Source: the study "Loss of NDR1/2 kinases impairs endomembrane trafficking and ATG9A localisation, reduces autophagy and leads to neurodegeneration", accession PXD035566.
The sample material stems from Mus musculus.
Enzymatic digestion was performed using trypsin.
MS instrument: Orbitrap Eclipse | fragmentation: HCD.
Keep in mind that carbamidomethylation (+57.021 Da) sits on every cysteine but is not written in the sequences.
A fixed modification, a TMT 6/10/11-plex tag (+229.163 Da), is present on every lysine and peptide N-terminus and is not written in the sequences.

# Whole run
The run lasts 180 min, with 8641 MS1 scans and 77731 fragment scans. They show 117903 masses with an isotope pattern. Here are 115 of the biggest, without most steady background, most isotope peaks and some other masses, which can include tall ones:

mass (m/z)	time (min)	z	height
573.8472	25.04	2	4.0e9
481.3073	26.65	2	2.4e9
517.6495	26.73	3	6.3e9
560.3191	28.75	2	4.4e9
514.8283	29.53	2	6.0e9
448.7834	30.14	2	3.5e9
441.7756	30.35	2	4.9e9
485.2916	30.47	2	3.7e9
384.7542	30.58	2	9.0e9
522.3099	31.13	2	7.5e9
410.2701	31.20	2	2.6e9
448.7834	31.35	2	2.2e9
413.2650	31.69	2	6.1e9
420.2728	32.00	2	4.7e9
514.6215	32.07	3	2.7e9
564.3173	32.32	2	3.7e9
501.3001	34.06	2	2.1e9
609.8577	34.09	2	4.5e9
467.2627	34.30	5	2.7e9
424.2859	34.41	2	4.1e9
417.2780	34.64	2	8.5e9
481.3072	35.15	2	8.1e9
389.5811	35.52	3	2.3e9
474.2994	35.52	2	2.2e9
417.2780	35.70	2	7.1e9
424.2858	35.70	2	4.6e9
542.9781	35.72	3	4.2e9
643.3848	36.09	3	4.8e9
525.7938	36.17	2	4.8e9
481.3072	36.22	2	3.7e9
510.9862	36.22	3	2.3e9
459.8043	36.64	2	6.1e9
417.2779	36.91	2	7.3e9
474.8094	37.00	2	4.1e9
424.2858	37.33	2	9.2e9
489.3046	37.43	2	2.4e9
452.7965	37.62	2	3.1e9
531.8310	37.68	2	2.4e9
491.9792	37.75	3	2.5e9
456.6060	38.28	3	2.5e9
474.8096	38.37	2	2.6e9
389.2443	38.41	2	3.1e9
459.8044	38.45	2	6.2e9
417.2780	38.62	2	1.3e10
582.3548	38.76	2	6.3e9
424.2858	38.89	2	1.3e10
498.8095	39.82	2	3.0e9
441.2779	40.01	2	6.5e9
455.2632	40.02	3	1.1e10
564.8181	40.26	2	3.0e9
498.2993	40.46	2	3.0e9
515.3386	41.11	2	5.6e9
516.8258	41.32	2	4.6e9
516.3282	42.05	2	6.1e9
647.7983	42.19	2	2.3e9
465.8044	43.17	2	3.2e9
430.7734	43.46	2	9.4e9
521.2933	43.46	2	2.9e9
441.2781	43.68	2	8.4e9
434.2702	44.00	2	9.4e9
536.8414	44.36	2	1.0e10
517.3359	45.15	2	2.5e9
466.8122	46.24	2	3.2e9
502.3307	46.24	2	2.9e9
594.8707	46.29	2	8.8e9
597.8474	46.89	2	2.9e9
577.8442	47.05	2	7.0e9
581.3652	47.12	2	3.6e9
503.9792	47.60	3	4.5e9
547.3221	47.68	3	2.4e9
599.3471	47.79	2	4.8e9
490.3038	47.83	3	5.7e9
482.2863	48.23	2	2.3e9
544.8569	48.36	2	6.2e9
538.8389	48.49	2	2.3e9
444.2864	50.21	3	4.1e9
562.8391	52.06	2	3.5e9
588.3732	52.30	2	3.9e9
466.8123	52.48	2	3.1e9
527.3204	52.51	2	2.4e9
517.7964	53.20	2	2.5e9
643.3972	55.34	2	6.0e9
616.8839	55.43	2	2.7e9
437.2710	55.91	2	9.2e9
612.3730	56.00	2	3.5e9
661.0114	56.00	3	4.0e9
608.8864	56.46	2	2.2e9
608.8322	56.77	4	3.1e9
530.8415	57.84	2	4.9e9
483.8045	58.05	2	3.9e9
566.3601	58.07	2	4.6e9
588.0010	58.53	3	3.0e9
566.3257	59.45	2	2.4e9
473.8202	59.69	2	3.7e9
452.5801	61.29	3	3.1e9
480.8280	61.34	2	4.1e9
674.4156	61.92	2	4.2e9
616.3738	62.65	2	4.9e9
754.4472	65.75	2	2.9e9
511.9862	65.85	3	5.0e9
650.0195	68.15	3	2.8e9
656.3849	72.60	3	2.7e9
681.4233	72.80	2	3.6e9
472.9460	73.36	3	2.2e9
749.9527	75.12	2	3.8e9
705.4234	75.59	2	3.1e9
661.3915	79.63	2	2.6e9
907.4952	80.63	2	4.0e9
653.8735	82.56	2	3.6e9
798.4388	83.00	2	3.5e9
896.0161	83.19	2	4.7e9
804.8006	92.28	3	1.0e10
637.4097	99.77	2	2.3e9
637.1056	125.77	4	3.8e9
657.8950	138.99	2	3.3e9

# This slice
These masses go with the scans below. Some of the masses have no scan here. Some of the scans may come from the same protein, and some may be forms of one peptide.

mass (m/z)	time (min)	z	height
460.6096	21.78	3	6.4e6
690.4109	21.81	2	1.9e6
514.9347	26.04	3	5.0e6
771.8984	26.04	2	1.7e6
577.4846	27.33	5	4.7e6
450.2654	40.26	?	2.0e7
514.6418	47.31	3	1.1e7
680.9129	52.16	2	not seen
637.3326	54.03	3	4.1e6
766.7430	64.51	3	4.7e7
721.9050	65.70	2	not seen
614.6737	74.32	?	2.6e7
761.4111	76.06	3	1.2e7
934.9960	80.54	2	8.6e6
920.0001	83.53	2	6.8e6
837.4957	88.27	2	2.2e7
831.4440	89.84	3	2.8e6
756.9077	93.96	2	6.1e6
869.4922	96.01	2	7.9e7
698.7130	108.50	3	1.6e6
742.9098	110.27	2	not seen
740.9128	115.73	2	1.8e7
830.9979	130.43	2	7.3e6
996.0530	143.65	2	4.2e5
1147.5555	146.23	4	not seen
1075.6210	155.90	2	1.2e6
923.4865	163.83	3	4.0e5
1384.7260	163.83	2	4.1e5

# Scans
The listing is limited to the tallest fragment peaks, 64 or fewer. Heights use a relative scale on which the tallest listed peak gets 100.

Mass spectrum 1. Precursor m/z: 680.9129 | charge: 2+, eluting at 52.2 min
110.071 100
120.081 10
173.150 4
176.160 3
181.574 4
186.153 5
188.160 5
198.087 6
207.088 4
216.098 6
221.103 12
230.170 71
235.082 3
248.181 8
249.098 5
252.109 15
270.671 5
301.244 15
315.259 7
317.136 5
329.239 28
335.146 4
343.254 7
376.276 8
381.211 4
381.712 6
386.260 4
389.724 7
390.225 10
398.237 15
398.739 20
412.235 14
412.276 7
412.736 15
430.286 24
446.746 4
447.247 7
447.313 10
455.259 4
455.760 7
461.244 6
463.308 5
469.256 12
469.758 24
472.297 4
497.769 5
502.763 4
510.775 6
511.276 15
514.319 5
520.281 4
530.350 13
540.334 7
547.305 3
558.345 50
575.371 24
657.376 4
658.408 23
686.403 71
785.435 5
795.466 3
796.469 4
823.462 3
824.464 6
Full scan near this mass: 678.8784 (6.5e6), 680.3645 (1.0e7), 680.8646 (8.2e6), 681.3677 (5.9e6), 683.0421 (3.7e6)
Suggested sequence: IEGQQISK [probable]
Ions assigned: cleaved tag at 230.17, a1 at 315.26, b1 at 343.25, y1 at 376.28, y2 at 463.31, b2 at 472.30, b4 at 657.38, b5 at 785.44

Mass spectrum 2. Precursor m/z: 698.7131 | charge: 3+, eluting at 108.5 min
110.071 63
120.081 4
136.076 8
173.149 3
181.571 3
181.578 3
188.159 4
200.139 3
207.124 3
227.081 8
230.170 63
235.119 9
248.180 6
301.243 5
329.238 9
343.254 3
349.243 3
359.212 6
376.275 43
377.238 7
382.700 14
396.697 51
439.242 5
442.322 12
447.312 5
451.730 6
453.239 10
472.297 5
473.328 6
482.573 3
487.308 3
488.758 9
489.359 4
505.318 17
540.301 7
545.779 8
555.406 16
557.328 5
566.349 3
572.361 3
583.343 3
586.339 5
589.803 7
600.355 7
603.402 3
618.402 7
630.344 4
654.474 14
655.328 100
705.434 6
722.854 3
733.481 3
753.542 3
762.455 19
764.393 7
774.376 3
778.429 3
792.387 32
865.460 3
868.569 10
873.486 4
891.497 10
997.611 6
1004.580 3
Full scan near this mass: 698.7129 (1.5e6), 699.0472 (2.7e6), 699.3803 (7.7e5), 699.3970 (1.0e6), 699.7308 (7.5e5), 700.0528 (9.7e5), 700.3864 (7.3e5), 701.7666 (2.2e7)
Suggested sequence: FYDHLANLEGSLEK [confident]
Ions assigned: H immonium at 110.07, F immonium at 120.08, Y immonium at 136.08, cleaved tag at 230.17, a1 at 349.24, y1 at 376.28, b1 at 377.24, b4++ at 396.70, b5++ at 453.24, y2-H2O at 487.31, b6++ at 488.76, y2 at 505.32, b2 at 540.30, b7++ at 545.78, y3 at 618.40, b3 at 655.33, y4 at 705.43, y5 at 762.46, a4 at 764.39, b4-H2O at 774.38, b4 at 792.39, y6-H2O at 873.49, y6 at 891.50, y7 at 1004.58

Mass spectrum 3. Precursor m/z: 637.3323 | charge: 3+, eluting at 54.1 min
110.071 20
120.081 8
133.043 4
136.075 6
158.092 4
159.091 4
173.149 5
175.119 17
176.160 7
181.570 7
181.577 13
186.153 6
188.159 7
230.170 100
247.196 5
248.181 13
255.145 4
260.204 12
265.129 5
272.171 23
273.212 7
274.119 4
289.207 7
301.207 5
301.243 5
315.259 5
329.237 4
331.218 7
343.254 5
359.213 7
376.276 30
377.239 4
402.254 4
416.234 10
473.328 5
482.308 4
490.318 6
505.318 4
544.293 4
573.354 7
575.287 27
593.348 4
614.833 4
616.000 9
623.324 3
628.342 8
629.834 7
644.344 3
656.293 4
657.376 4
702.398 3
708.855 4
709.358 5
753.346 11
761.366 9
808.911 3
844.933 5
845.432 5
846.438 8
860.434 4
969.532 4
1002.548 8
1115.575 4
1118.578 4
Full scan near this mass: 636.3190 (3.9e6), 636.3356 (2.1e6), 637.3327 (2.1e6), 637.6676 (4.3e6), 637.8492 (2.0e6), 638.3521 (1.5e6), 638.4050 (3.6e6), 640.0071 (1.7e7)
Suggested sequence: ETDWVRQEM[Oxidation]NK [confident]
Ions assigned: W immonium at 159.09, cleaved tag at 230.17, a1 at 331.22, b1 at 359.21, y1 at 376.28, y2 at 490.32, y3-CH4SO at 573.35, b3 at 575.29, prec-CH4SO+++ at 616.00, y4-CH4SO at 702.40, b4 at 761.37, b5 at 860.43

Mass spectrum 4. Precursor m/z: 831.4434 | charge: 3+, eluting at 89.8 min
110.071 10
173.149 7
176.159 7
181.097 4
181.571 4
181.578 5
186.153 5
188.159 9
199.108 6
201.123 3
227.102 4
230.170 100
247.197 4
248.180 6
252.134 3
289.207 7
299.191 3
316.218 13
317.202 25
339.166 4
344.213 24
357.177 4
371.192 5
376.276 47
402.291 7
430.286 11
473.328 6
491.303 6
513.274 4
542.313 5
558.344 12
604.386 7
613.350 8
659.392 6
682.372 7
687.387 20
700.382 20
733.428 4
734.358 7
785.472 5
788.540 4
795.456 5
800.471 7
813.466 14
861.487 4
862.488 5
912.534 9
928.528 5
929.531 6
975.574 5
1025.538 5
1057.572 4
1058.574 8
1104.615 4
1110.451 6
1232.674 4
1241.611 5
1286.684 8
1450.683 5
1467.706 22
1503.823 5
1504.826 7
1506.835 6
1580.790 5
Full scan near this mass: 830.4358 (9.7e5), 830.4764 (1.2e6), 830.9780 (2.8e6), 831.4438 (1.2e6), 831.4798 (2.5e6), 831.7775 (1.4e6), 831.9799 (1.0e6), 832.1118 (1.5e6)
Suggested sequence: NPTASLVLPESEGEFCRK [confident]
Ions assigned: cleaved tag at 230.17, a1 at 316.22, b1 at 344.21, internal-PTAS at 357.18, y1 at 376.28, y6++ at 513.27, b3 at 542.31, b4 at 613.35, b5-H2O at 682.37, b5 at 700.38, y10++ at 734.36, a6 at 785.47, b6-H2O at 795.46, b6 at 813.47, b7 at 912.53, y6 at 1025.54, y8 at 1241.61, y10-NH3 at 1450.68, y10 at 1467.71, y11 at 1580.79
Looks chimeric with: SIQEIQELDK (2+, m/z 830.98): b2 at 430.29, y2 at 491.30, b3 at 558.34, y3 at 604.39, b4 at 687.39, y4 at 733.43, b5 at 800.47, y5 at 861.49, b6 at 928.53, b7 at 1057.57

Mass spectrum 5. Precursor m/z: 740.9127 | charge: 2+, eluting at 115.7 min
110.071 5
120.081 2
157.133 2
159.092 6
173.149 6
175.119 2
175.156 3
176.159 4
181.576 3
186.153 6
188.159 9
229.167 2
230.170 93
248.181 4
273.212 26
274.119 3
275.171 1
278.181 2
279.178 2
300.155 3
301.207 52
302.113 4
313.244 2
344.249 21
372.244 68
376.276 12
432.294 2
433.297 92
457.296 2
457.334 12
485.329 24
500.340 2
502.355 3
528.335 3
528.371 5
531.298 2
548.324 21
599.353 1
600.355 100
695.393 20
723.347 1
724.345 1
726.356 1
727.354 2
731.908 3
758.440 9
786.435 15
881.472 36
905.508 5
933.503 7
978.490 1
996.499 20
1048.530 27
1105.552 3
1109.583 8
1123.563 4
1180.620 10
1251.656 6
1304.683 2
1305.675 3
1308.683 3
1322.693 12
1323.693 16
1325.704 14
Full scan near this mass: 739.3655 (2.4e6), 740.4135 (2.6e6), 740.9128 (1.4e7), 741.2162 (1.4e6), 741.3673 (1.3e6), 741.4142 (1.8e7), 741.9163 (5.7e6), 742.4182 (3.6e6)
Suggested sequence: AAIDWFDGK [confident]
Ions assigned: F immonium at 120.08, W immonium at 159.09, cleaved tag at 230.17, a1 at 273.21, internal-DW-CO at 274.12, internal-AID at 300.16, b1 at 301.21, internal-DW at 302.11, a2 at 344.25, b2 at 372.24, y1 at 376.28, y2 at 433.30, a3 at 457.33, b3 at 485.33, y3-NH3 at 531.30, y3 at 548.32, b4 at 600.36, y4 at 695.39, prec-H2O++ at 731.91, a5 at 758.44, b5 at 786.44, y5 at 881.47, a6 at 905.51, b6 at 933.50, y6-H2O at 978.49, y6 at 996.50, b7 at 1048.53, b8 at 1105.55, y7 at 1109.58, y8 at 1180.62

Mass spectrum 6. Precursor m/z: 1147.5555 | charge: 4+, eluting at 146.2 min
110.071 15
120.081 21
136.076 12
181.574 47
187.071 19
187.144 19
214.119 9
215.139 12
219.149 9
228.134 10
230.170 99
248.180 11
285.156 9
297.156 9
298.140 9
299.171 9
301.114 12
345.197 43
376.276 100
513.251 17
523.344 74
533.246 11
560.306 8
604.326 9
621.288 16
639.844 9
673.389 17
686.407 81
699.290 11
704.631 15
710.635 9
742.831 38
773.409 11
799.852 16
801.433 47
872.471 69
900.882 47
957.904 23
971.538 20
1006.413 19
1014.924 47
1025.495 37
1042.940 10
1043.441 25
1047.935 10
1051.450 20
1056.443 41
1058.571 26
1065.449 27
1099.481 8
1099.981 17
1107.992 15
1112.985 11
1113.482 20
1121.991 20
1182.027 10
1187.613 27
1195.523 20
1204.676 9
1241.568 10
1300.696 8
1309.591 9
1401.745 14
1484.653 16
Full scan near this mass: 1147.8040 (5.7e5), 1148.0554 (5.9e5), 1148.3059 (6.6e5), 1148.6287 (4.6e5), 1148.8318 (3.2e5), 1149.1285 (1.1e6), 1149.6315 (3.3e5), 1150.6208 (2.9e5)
Suggested sequence: DQGSRHDSEQDNSDNNTIFVQGLGENVTIESVADYFK [confident]
Ions assigned: H immonium at 110.07, F immonium at 120.08, Y immonium at 136.08, internal-GE at 187.07, internal-TI-CO at 187.14, internal-NV at 214.12, internal-TI at 215.14, internal-VQ at 228.13, cleaved tag at 230.17, internal-VQG at 285.16, internal-QGL at 299.17, internal-GEN at 301.11, b1 at 345.20, y1 at 376.28, b7++ at 513.25, y2 at 523.34, b9++ at 621.29, y3 at 686.41, b17+++ at 710.64, b11++ at 742.83, b5 at 773.41, b12++ at 799.85, y4 at 801.43, y5 at 872.47, b14++ at 900.88, b15++ at 957.90, y6 at 971.54, b16-NH3++ at 1006.41, b16++ at 1014.92, b7 at 1025.50, b17-H2O++ at 1056.44, y7 at 1058.57, b17++ at 1065.45, b18-H2O++ at 1112.99, b18-NH3++ at 1113.48, b18++ at 1121.99, y8 at 1187.61, b19++ at 1195.52, b9 at 1241.57, y9 at 1300.70, y10 at 1401.75, b11 at 1484.65

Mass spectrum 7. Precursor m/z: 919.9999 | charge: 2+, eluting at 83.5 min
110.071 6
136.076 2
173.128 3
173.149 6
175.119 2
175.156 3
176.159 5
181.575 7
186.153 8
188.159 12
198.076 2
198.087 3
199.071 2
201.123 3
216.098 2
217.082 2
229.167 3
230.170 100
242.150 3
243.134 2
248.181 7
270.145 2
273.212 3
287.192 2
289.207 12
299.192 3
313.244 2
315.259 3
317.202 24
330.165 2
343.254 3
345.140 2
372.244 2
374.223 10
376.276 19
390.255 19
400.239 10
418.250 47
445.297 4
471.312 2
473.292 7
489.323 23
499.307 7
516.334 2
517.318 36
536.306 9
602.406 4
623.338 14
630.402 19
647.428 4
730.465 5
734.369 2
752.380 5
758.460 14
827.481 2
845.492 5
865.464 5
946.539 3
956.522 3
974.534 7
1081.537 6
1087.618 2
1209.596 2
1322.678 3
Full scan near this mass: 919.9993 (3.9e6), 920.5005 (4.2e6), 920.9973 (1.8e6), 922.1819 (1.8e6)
Suggested sequence: STVLQSELESCK [confident]
Ions assigned: internal-TV-CO at 173.13, internal-QS-H2O at 198.09, internal-SE-H2O at 199.07, internal-TV at 201.12, internal-QS at 216.10, internal-SE at 217.08, cleaved tag at 230.17, internal-LQ at 242.15, internal-EL at 243.13, a1 at 289.21, b1 at 317.20, internal-SEL at 330.17, internal-QSE at 345.14, y1 at 376.28, a2 at 390.26, b2-H2O at 400.24, b2 at 418.25, a3 at 489.32, b3-H2O at 499.31, b3 at 517.32, y2 at 536.31, a4 at 602.41, y3 at 623.34, b4 at 630.40, a5 at 730.47, y4-H2O at 734.37, y4 at 752.38, b5 at 758.46, b6-H2O at 827.48, b6 at 845.49, y5 at 865.46, a7 at 946.54, b7-H2O at 956.52, b7 at 974.53, y7 at 1081.54, b8 at 1087.62, y8 at 1209.60, y9 at 1322.68

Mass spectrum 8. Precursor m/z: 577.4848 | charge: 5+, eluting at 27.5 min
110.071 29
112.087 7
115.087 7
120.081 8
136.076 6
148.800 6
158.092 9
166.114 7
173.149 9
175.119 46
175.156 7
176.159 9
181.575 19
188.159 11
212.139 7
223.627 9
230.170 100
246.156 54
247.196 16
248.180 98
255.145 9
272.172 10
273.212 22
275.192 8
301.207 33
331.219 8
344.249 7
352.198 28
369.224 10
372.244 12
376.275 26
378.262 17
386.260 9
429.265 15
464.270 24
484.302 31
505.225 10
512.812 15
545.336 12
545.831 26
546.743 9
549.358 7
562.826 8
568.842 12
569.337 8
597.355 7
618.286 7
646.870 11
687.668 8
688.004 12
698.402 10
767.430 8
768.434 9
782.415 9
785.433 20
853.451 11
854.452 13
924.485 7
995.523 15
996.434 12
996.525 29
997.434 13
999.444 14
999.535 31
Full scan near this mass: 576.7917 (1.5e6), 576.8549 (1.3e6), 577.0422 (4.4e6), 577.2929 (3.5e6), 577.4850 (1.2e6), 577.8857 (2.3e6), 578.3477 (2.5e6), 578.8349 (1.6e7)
Suggested sequence: APKPDGPGGGPGGSHM[Oxidation]GGNYGDDRR [probable]
Ions assigned: H immonium at 110.07, R-NH3 immonium at 112.09, Y immonium at 136.08, y1-NH3 at 158.09, y2++ at 166.11, y1 at 175.12, y3++ at 223.63, cleaved tag at 230.17, a1 at 273.21, b1 at 301.21, y2 at 331.22, b3++ at 378.26, b5++ at 484.30, y9++ at 505.23, b6++ at 512.81, b10++ at 646.87

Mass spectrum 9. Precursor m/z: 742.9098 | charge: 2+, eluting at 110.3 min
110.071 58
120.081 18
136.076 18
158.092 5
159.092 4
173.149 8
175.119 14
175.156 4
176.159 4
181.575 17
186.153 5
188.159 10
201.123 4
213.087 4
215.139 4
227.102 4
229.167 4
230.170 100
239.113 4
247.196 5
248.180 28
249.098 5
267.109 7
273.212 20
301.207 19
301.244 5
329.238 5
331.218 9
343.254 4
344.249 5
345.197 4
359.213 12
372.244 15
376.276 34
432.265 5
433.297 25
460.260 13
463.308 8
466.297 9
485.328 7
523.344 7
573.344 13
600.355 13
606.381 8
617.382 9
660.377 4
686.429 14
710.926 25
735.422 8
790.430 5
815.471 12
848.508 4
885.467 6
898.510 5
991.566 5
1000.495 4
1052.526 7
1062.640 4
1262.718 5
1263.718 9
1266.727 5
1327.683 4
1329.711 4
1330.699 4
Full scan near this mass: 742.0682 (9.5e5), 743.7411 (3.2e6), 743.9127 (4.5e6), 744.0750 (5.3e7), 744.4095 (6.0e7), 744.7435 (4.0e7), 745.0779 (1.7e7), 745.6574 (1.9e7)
Relative to scan 5, the neutral mass is about 3.99 Da heavier. Recurring here: that scan's b1, b2, b3, b4, y1 and y2. Shifted by that mass: scan 5's b5 to 790.43, b7 to 1052.53, y5 to 885.47, y6 to 1000.50.
Suggested sequence: AAIDW[Trp->Kynurenin]FDGK [probable]
Ions assigned: F immonium at 120.08, W immonium at 159.09, cleaved tag at 230.17, a1 at 273.21, b1 at 301.21, a2 at 344.25, b2 at 372.24, y1 at 376.28, y2 at 433.30, b3 at 485.33, b4 at 600.36, b5 at 790.43, y5 at 885.47, y6 at 1000.50, b7 at 1052.53

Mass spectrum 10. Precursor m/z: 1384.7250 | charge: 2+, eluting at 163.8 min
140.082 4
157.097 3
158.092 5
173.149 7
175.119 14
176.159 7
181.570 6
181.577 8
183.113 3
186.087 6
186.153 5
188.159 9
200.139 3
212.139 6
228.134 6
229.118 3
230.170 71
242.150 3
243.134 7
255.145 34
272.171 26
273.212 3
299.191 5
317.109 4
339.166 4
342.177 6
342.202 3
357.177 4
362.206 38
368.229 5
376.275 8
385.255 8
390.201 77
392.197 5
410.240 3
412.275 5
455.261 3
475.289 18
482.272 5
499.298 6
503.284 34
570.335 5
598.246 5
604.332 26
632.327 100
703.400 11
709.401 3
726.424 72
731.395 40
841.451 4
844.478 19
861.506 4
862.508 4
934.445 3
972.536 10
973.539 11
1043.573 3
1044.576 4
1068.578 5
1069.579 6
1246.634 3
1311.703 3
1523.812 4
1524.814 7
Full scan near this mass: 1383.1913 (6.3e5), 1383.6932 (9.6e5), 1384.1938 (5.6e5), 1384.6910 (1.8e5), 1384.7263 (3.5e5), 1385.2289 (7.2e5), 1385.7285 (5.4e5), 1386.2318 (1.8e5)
Suggested sequence: CLEVLQASDNVLENLDGVANLPR [confident]
Ions assigned: internal-GV at 157.10, y1-NH3 at 158.09, y1 at 175.12, internal-AN at 186.09, internal-NL-CO at 200.14, internal-NL at 228.13, internal-EV at 229.12, cleaved tag at 230.17, internal-LQ at 242.15, internal-LE at 243.13, y2-NH3 at 255.15, y2 at 272.17, internal-SDN at 317.11, internal-LEN-H2O at 339.17, internal-GVAN at 342.18, internal-LEV at 342.20, internal-LEN at 357.18, a1 at 362.21, y3-NH3 at 368.23, y3 at 385.26, b1 at 390.20, a2 at 475.29, y4-NH3 at 482.27, y4 at 499.30, b2 at 503.28, y5 at 570.34, a3 at 604.33, b3 at 632.33, a4 at 703.40, y7-NH3 at 709.40, y7 at 726.42, b4 at 731.40, y8 at 841.45, b5 at 844.48, b6 at 972.54, b6 13C at 973.54, b7 at 1043.57, b7 13C at 1044.58, y10 at 1068.58, y10 13C at 1069.58, y14 at 1523.81

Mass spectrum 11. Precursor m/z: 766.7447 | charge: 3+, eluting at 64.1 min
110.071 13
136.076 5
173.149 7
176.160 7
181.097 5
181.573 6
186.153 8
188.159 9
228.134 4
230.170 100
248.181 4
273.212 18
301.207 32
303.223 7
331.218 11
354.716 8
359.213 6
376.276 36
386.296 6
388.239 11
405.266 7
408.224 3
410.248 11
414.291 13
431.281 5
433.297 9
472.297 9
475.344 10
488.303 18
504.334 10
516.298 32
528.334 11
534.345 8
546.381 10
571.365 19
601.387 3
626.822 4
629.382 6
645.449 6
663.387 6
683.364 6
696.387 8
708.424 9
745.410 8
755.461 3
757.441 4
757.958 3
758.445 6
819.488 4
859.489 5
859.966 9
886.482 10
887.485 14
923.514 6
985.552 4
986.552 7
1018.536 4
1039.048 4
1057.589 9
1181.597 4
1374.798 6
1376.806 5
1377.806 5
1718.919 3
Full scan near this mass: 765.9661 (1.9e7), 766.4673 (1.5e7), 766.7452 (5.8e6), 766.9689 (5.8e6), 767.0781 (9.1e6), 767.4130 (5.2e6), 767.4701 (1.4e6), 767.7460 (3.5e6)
Suggested sequence: TGQPM[Oxidation]INLYTDRETGK [confident]
Ions assigned: Y immonium at 136.08, cleaved tag at 230.17, a1 at 303.22, b1 at 331.22, y1 at 376.28, b2 at 388.24, y5++ at 410.25, y2 at 433.30, a3 at 488.30, b3 at 516.30, y3 at 534.35, y4 at 663.39, b5-CH4SO at 696.39, prec-CH4SO+++ at 745.41, y5 at 819.49, b7-CH4SO at 923.51, y7-NH3 at 1018.54, y8-NH3 at 1181.60, y13-CH4SO at 1718.92
Looks chimeric with: AINTQEVAVK (2+, m/z 765.97): b2 at 414.29, y2 at 475.34, b3 at 528.33, y3 at 546.38, b4 at 629.38, y4 at 645.45, b5 at 757.44, b6 at 886.48, b7 at 985.55

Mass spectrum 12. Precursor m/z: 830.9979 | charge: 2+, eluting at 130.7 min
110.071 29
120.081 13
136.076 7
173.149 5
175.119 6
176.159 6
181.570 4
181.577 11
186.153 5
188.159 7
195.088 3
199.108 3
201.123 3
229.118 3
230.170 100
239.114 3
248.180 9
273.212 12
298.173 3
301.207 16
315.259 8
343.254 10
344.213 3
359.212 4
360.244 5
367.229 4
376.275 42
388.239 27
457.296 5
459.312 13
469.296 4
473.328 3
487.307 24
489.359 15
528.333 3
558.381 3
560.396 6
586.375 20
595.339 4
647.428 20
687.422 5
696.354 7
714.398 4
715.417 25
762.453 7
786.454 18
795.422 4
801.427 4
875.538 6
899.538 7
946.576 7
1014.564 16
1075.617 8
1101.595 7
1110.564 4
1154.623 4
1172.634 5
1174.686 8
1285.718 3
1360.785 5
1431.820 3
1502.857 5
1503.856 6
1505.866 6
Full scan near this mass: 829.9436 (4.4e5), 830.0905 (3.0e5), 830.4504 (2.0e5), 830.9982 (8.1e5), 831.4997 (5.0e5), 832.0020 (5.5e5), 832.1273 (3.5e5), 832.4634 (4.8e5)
Suggested sequence: ASVVEALDSALK [confident]
Ions assigned: internal-VE-CO at 201.12, internal-VE at 229.12, cleaved tag at 230.17, a1 at 273.21, b1 at 301.21, a2 at 360.24, y1 at 376.28, b2 at 388.24, a3 at 459.31, b3-H2O at 469.30, b3 at 487.31, y2 at 489.36, a4 at 558.38, y3 at 560.40, b4 at 586.38, y4 at 647.43, a5 at 687.42, b5 at 715.42, y5 at 762.45, b6 at 786.45, y6 at 875.54, b7 at 899.54, y7 at 946.58, b8 at 1014.56, y8 at 1075.62, b9 at 1101.60, b10-H2O at 1154.62, b10 at 1172.63, y9 at 1174.69, b11 at 1285.72, y11 at 1360.79

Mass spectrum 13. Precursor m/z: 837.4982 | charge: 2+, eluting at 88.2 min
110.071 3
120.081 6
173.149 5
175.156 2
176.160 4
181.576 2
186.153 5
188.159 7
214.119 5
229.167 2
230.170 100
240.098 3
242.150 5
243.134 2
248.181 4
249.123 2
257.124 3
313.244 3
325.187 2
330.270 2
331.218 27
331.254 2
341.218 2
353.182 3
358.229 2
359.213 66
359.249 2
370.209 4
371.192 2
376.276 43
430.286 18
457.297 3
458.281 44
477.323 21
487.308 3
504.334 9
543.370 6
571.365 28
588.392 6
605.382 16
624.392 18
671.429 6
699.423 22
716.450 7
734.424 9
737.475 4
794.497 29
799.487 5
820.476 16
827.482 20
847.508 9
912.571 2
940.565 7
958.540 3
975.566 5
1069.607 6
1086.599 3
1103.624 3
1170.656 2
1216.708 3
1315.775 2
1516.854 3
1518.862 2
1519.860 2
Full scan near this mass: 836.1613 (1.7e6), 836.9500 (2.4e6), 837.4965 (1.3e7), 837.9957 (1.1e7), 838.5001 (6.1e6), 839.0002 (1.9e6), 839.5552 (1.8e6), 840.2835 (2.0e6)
Suggested sequence: EVLQQLETQK [confident]
Ions assigned: cleaved tag at 230.17, internal-LQ at 242.15, internal-LE at 243.13, internal-QQ at 257.12, a1 at 331.22, internal-VLQ at 341.22, internal-QLE-H2O at 353.18, b1 at 359.21, y1-NH3 at 359.25, internal-LQQ at 370.21, internal-QLE at 371.19, y1 at 376.28, a2 at 430.29, b2 at 458.28, y2-NH3 at 487.31, y2 at 504.33, a3 at 543.37, b3 at 571.37, y3 at 605.38, a4 at 671.43, b4 at 699.42, y4 at 734.42, a5 at 799.49, b5 at 827.48, y5 at 847.51, a6 at 912.57, b6 at 940.57, y6-NH3 at 958.54, y6 at 975.57, b7 at 1069.61, y7-NH3 at 1086.60, y7 at 1103.62, b8 at 1170.66, y8 at 1216.71, y9 at 1315.78

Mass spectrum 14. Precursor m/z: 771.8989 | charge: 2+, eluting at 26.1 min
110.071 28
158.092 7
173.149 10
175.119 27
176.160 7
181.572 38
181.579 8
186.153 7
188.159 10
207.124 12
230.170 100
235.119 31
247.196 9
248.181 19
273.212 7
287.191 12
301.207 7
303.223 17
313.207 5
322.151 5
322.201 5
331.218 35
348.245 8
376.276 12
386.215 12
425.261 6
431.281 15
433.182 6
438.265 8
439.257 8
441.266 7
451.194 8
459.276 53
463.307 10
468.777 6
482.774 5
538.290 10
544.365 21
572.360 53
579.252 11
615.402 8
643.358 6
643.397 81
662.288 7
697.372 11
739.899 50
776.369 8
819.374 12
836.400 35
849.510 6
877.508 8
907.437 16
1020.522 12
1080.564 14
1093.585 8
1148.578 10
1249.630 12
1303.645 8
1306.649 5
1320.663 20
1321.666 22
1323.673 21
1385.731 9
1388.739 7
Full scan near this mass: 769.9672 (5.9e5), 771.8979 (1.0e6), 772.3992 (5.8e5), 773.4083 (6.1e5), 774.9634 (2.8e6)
Suggested sequence: TQLAPHSEQM[Oxidation]R [confident]
Ions assigned: H immonium at 110.07, y1-NH3 at 158.09, y1 at 175.12, cleaved tag at 230.17, a1 at 303.22, y2 at 322.15, b1 at 331.22, y3-CH4SO at 386.22, a2 at 431.28, y3-NH3 at 433.18, b6++ at 439.26, b2-H2O at 441.27, internal-PHSE at 451.19, b2 at 459.28, b7++ at 482.77, b8-H2O++ at 538.29, a3 at 544.37, b3 at 572.36, y4 at 579.25, a4 at 615.40, b4 at 643.40, prec-CH4SO++ at 739.90, y7-CH4SO at 836.40, a6 at 849.51, b6 at 877.51, y8-CH4SO at 907.44, y9-CH4SO at 1020.52, b8 at 1093.59, y10-CH4SO at 1148.58

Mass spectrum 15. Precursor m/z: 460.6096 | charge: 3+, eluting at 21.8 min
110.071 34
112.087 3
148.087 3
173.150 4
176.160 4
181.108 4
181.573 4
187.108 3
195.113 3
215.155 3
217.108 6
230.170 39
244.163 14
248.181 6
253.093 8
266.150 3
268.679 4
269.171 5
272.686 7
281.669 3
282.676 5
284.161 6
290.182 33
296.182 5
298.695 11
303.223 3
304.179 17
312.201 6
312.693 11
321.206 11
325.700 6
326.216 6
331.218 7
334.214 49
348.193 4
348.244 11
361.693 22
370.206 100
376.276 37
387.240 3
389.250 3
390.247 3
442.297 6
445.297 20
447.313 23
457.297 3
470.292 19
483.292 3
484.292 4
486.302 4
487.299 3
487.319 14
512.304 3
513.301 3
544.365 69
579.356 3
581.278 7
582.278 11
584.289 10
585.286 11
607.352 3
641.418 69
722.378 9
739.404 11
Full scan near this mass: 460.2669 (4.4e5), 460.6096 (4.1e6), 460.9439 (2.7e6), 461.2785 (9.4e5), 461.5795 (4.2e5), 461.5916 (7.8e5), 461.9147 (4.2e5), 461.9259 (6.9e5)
Suggested sequence: TRHDPPAK [confident]
Ions assigned: H immonium at 110.07, R-NH3 immonium at 112.09, internal-PP at 195.11, cleaved tag at 230.17, b2++ at 244.16, internal-HD at 253.09, internal-PPA at 266.15, y3++ at 272.69, a1 at 303.22, b3-NH3++ at 304.18, b3++ at 312.69, b1 at 331.22, b4-NH3++ at 361.69, b4++ at 370.21, y1 at 376.28, y2 at 447.31, b2-NH3 at 470.29, b2 at 487.32, y3 at 544.37, b3-NH3 at 607.35, y4 at 641.42, b4-NH3 at 722.38, b4 at 739.40

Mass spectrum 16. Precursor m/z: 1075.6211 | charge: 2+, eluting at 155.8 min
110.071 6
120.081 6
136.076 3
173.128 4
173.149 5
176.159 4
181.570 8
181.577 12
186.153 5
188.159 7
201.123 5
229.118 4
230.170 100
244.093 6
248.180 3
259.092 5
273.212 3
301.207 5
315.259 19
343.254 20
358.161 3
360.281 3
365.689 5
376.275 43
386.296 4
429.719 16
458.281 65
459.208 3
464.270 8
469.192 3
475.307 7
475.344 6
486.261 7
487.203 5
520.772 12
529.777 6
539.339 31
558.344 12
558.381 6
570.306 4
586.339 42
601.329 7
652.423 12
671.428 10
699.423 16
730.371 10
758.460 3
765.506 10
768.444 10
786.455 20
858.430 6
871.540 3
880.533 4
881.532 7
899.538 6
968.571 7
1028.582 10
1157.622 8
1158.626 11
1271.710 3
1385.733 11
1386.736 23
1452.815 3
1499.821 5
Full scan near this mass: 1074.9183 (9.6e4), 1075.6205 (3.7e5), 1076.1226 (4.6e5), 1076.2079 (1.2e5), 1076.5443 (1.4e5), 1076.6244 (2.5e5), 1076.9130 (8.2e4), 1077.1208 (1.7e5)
Suggested sequence: IDQISIEELDIIYK [confident]
Ions assigned: Y immonium at 136.08, internal-IS-CO at 173.13, internal-IS at 201.12, internal-LD at 229.12, cleaved tag at 230.17, internal-DQ at 244.09, internal-EE at 259.09, a1 at 315.26, b1 at 343.25, internal-ELD at 358.16, y1 at 376.28, b2 at 458.28, internal-SIEE at 459.21, internal-EELD at 487.20, y2 at 539.34, a3 at 558.34, b3 at 586.34, y3 at 652.42, a4 at 671.43, b4 at 699.42, a5 at 758.46, y4 at 765.51, b5-H2O at 768.44, b5 at 786.46, a6 at 871.54, y5 at 880.53, b6-H2O at 881.53, b6 at 899.54, b7 at 1028.58, b8 at 1157.62, b8 13C at 1158.63, b10 at 1385.73

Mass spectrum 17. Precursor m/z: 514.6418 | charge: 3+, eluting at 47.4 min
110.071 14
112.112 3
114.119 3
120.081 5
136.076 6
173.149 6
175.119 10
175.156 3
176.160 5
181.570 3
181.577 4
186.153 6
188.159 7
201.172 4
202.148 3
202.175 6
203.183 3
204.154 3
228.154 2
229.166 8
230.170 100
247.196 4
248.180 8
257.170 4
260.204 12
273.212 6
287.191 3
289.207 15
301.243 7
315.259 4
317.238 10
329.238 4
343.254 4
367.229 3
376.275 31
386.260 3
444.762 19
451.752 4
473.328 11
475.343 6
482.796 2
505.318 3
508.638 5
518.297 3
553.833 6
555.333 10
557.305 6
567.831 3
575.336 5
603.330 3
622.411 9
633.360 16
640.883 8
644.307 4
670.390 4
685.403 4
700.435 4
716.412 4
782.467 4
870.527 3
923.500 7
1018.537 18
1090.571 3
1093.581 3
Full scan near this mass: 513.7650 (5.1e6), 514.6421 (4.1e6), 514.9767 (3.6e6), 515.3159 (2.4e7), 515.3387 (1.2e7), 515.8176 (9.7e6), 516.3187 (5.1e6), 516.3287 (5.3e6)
Suggested sequence: none found

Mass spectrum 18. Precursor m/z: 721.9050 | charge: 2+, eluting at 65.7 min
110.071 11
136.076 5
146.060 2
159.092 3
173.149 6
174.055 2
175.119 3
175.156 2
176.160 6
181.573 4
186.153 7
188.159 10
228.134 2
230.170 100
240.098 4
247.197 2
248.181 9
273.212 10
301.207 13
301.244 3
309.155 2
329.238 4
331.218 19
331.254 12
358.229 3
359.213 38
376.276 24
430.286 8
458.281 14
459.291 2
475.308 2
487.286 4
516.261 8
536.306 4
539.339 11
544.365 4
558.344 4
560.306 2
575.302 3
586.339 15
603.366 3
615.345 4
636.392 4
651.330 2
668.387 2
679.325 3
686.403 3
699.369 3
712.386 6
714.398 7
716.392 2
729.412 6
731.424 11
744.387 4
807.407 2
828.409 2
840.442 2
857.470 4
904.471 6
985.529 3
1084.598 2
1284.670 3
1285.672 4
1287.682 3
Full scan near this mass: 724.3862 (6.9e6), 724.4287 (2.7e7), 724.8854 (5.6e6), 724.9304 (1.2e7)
Suggested sequence: EVQQW[Trp->Kynurenin]YK [probable]
Ions assigned: Y immonium at 136.08, W immonium at 159.09, cleaved tag at 230.17, a1 at 331.22, b1 at 359.21, y1 at 376.28, a2 at 430.29, b2 at 458.28, y2 at 539.34, a3 at 558.34, b3 at 586.34, a4 at 686.40, y3-NH3 at 712.39, b4 at 714.40, y3 at 729.41, y4-NH3 at 840.44, y4 at 857.47, b5 at 904.47, y5 at 985.53, y6 at 1084.60

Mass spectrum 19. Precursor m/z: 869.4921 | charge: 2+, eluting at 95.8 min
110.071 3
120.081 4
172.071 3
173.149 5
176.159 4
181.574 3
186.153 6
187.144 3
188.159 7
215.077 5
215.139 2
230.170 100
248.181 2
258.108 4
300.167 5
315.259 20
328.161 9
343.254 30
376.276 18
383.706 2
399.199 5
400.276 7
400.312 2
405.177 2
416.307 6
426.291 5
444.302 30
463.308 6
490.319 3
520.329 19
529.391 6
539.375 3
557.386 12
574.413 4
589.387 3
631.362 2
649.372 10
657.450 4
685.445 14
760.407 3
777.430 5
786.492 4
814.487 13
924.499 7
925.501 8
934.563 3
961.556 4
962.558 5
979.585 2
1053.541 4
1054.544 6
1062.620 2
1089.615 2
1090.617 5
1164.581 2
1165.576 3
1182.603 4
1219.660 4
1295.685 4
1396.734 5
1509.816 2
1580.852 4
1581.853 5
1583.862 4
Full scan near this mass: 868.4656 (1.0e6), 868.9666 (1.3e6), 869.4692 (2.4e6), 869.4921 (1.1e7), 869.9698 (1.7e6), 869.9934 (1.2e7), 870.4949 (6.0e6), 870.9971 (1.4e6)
Suggested sequence: LTLQEFQEGSK [confident]
Ions assigned: F immonium at 120.08, internal-TL-CO at 187.14, internal-TL at 215.14, cleaved tag at 230.17, internal-QE at 258.11, a1 at 315.26, b1 at 343.25, y1 at 376.28, internal-QEF at 405.18, a2 at 416.31, b2-H2O at 426.29, b2 at 444.30, y2 at 463.31, y3 at 520.33, a3 at 529.39, b3-H2O at 539.38, b3 at 557.39, y4-H2O at 631.36, y4 at 649.37, a4 at 657.45, b4 at 685.45, y5-NH3 at 760.41, y5 at 777.43, a5 at 786.49, b5 at 814.49, y6 at 924.50, y6 13C at 925.50, b6 at 961.56, y7 at 1053.54, b7 at 1089.62, y8-NH3 at 1164.58, y8-NH3 13C at 1165.58

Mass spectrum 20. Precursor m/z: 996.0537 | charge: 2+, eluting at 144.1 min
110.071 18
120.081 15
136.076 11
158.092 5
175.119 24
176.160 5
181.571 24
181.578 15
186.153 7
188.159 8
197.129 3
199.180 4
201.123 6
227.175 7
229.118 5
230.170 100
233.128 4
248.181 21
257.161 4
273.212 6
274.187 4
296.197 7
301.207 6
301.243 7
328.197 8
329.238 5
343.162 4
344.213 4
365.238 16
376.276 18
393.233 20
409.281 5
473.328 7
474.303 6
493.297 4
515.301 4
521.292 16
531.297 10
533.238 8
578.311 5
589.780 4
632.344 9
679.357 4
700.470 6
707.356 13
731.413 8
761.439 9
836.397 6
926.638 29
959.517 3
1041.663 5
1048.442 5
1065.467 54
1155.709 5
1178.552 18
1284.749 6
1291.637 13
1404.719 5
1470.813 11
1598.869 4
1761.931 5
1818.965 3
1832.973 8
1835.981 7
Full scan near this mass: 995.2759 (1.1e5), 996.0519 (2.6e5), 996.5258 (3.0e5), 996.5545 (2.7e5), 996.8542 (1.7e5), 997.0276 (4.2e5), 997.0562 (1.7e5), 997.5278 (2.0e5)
Suggested sequence: YQGEENDIILLSLVR [confident]
Ions assigned: Y immonium at 136.08, y1-NH3 at 158.09, y1 at 175.12, internal-II-CO at 199.18, internal-LS at 201.12, internal-II at 227.18, internal-DI at 229.12, cleaved tag at 230.17, y2-NH3 at 257.16, y2 at 274.19, internal-NDI at 343.16, a1 at 365.24, b1 at 393.23, y4 at 474.30, a2 at 493.30, b2 at 521.29, b3 at 578.31, a4 at 679.36, y6 at 700.47, b4 at 707.36, b5 at 836.40, y8 at 926.64, y9 at 1041.66, b7-NH3 at 1048.44, b7 at 1065.47, y10 at 1155.71, b8 at 1178.55, y11 at 1284.75, b9 at 1291.64, b10 at 1404.72, y13 at 1470.81, y14 at 1598.87

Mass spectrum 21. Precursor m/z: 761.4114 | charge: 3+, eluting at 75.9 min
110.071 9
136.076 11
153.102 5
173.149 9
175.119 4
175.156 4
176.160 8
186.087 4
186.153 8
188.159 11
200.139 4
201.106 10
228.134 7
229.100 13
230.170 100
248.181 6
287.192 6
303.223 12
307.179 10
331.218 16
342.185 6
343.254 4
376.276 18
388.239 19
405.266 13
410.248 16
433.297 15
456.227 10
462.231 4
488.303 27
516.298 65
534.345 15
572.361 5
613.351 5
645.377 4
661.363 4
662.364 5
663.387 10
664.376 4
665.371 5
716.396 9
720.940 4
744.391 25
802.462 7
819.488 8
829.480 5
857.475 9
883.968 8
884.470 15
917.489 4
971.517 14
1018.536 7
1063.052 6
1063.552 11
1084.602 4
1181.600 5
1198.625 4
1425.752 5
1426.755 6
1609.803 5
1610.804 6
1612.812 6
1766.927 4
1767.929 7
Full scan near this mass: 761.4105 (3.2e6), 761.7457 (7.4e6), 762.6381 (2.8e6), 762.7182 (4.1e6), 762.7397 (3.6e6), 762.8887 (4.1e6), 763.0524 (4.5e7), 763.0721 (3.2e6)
Against scan 11, the neutral mass is about 16.00 Da lighter. Recurring here: that scan's b2, b3, y1, y2, y3, y4, y5 and y5++.
Suggested sequence: TGQPMINLYTDRETGK [confident]
Ions assigned: Y immonium at 136.08, internal-GQ at 186.09, internal-IN-CO at 200.14, internal-PM-CO at 201.11, internal-IN at 228.13, internal-PM at 229.10, cleaved tag at 230.17, a1 at 303.22, b1 at 331.22, internal-PMI at 342.19, y1 at 376.28, b2 at 388.24, y5++ at 410.25, y2 at 433.30, internal-PMIN at 456.23, a3 at 488.30, b3 at 516.30, y3 at 534.35, b4 at 613.35, y4-H2O at 645.38, y4 at 663.39, a5 at 716.40, b5 at 744.39, y5-NH3 at 802.46, y5 at 819.49, a6 at 829.48, b6 at 857.48, y13++ at 883.97, y13++ 13C at 884.47, y6-NH3 at 917.49, b7 at 971.52, y7-NH3 at 1018.54, b8 at 1084.60, y8-NH3 at 1181.60, y8 at 1198.63, y10 at 1425.75, y10 13C at 1426.76, y13 at 1766.93, y13 13C at 1767.93

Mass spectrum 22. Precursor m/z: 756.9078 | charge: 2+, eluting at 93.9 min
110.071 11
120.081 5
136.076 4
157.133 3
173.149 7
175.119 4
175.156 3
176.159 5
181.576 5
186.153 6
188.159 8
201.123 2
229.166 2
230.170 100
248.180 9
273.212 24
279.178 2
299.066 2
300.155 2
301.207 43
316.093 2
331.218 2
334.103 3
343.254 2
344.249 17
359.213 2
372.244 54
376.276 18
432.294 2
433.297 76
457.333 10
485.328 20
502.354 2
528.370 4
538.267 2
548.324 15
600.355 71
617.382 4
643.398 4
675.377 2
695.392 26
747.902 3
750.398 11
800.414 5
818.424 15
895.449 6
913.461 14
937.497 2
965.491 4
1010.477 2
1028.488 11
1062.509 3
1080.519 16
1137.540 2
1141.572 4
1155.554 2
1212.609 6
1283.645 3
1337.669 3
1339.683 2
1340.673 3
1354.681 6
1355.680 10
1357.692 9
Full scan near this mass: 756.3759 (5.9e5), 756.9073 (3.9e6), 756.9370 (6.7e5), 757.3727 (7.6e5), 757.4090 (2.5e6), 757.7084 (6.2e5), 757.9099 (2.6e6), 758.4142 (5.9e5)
Against scan 5, the neutral mass is about 31.99 Da heavier. Shared peaks include scan 5's b1, b2, b3, b4, y1, y2, y3 and y4. Shifted by that mass: that scan's b5 to 818.42, b6 to 965.49, b7 to 1080.52, b8 to 1137.54, y5 to 913.46.
Suggested sequence: AAIDW[Dioxidation]FDGK [probable]
Ions assigned: F immonium at 120.08, cleaved tag at 230.17, a1 at 273.21, internal-AID at 300.16, b1 at 301.21, internal-DW[Dioxidation] at 334.10, a2 at 344.25, b2 at 372.24, y1 at 376.28, y2 at 433.30, a3 at 457.33, b3 at 485.33, y3 at 548.32, b4 at 600.36, y4 at 695.39, prec-H2O++ at 747.90, b5-H2O at 800.41, b5 at 818.42, y5-H2O at 895.45, y5 at 913.46, a6 at 937.50, b6 at 965.49, y6-H2O at 1010.48, y6 at 1028.49, b7-H2O at 1062.51, b7 at 1080.52, b8 at 1137.54, y7 at 1141.57, y8 at 1212.61

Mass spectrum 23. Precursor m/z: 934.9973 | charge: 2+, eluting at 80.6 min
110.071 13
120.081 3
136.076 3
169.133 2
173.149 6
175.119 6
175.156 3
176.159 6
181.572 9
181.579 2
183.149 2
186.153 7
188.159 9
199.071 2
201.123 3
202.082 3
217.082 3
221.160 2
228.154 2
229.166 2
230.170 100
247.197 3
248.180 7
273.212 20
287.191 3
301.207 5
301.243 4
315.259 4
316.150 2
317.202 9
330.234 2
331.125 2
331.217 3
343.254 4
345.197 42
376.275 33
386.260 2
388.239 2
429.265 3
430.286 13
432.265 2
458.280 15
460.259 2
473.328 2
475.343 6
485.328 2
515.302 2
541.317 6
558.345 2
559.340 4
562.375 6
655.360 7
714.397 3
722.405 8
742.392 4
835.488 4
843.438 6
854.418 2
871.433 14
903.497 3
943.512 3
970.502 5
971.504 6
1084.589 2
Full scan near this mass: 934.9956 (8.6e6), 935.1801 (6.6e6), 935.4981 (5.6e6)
Suggested sequence: DLM[Oxidation]NSEVICSVK [confident]
Ions assigned: cleaved tag at 230.17, internal-SEV at 316.15, a1 at 317.20, internal-NSE at 331.13, b1 at 345.20, y1 at 376.28, a2 at 430.29, b2 at 458.28, y2 at 475.34, b3-CH4SO at 541.32, y3 at 562.38, b4-CH4SO at 655.36, y4 at 722.41, b5-CH4SO at 742.39, y5 at 835.49, b6-CH4SO at 871.43, b7-CH4SO at 970.50

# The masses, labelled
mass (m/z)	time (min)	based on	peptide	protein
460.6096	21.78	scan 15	TRHDPPAK	Mrps26
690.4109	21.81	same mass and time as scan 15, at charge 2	TRHDPPAK	Mrps26
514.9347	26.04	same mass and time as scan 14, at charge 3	TQLAPHSEQM[Oxidation]R	Apoa1
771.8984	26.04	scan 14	TQLAPHSEQM[Oxidation]R	Apoa1
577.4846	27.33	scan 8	APKPDGPGGGPGGSHM[Oxidation]GGNYGDDRR	Fus
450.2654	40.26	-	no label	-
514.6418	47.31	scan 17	no label	-
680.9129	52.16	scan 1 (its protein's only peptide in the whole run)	IEGQQISK	Itga4 (rests on one peptide)
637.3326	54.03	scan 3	ETDWVRQEM[Oxidation]NK	Apoa1
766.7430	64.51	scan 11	TGQPM[Oxidation]INLYTDRETGK	Fus
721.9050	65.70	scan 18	EVQQW[Trp->Kynurenin]YK	Ncs1
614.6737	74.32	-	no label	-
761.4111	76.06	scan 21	TGQPMINLYTDRETGK	Fus
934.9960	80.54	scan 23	DLM[Oxidation]NSEVICSVK	Sorbs2
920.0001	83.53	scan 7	STVLQSELESCK	Rabggta
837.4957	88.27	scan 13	EVLQQLETQK	Rabggta
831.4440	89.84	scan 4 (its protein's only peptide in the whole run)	NPTASLVLPESEGEFCRK	Creg2 (rests on one peptide)
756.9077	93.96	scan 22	AAIDW[Dioxidation]FDGK	Fus
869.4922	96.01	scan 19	LTLQEFQEGSK	Ncs1
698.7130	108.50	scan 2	FYDHLANLEGSLEK	Znfx1
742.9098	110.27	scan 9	AAIDW[Trp->Kynurenin]FDGK	Fus
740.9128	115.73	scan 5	AAIDWFDGK	Fus
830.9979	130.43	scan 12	ASVVEALDSALK	Sorbs2
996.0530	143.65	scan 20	YQGEENDIILLSLVR	Znfx1
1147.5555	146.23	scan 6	DQGSRHDSEQDNSDNNTIFVQGLGENVTIESVADYFK	Fus
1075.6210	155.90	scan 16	IDQISIEELDIIYK	Drg1
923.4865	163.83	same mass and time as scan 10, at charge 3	CLEVLQASDNVLENLDGVANLPR	Rabggta
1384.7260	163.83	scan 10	CLEVLQASDNVLENLDGVANLPR	Rabggta

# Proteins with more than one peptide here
- Scans 2 and 20: 2 peptides of NFX1-type zinc finger-containing protein 1 (Znfx1, Q8R151). These scans cover residues 1180-1194 and 1700-1713 of its 1909 residues.
- Scans 3 and 14: 2 peptides of Apolipoprotein A-I (Apoa1, Q00623). These scans cover residues 101-111 and 184-194 of its 264 residues.
- Scans 5, 6, 8, 9, 11, 21 and 22: 4 peptides of RNA-binding protein FUS (Fus, P56959). These scans cover residues 263-299, 310-325, 342-350 and 442-466 of its 518 residues.
- Scans 7, 10 and 13: 3 peptides of Geranylgeranyl transferase type-2 subunit alpha (Rabggta, Q9JHK4). These scans cover residues 71-80, 361-372 and 487-509 of its 567 residues.
- Scans 12 and 23: 2 peptides of Sorbin and SH3 domain-containing protein 2 (Sorbs2, Q3UTJ2). These scans cover residues 543-554 and 804-815 of its 1180 residues.
- Scans 18 and 19: 2 peptides of Neuronal calcium sensor 1 (Ncs1, Q8BNY6). These scans cover residues 26-32 and 164-174 of its 190 residues.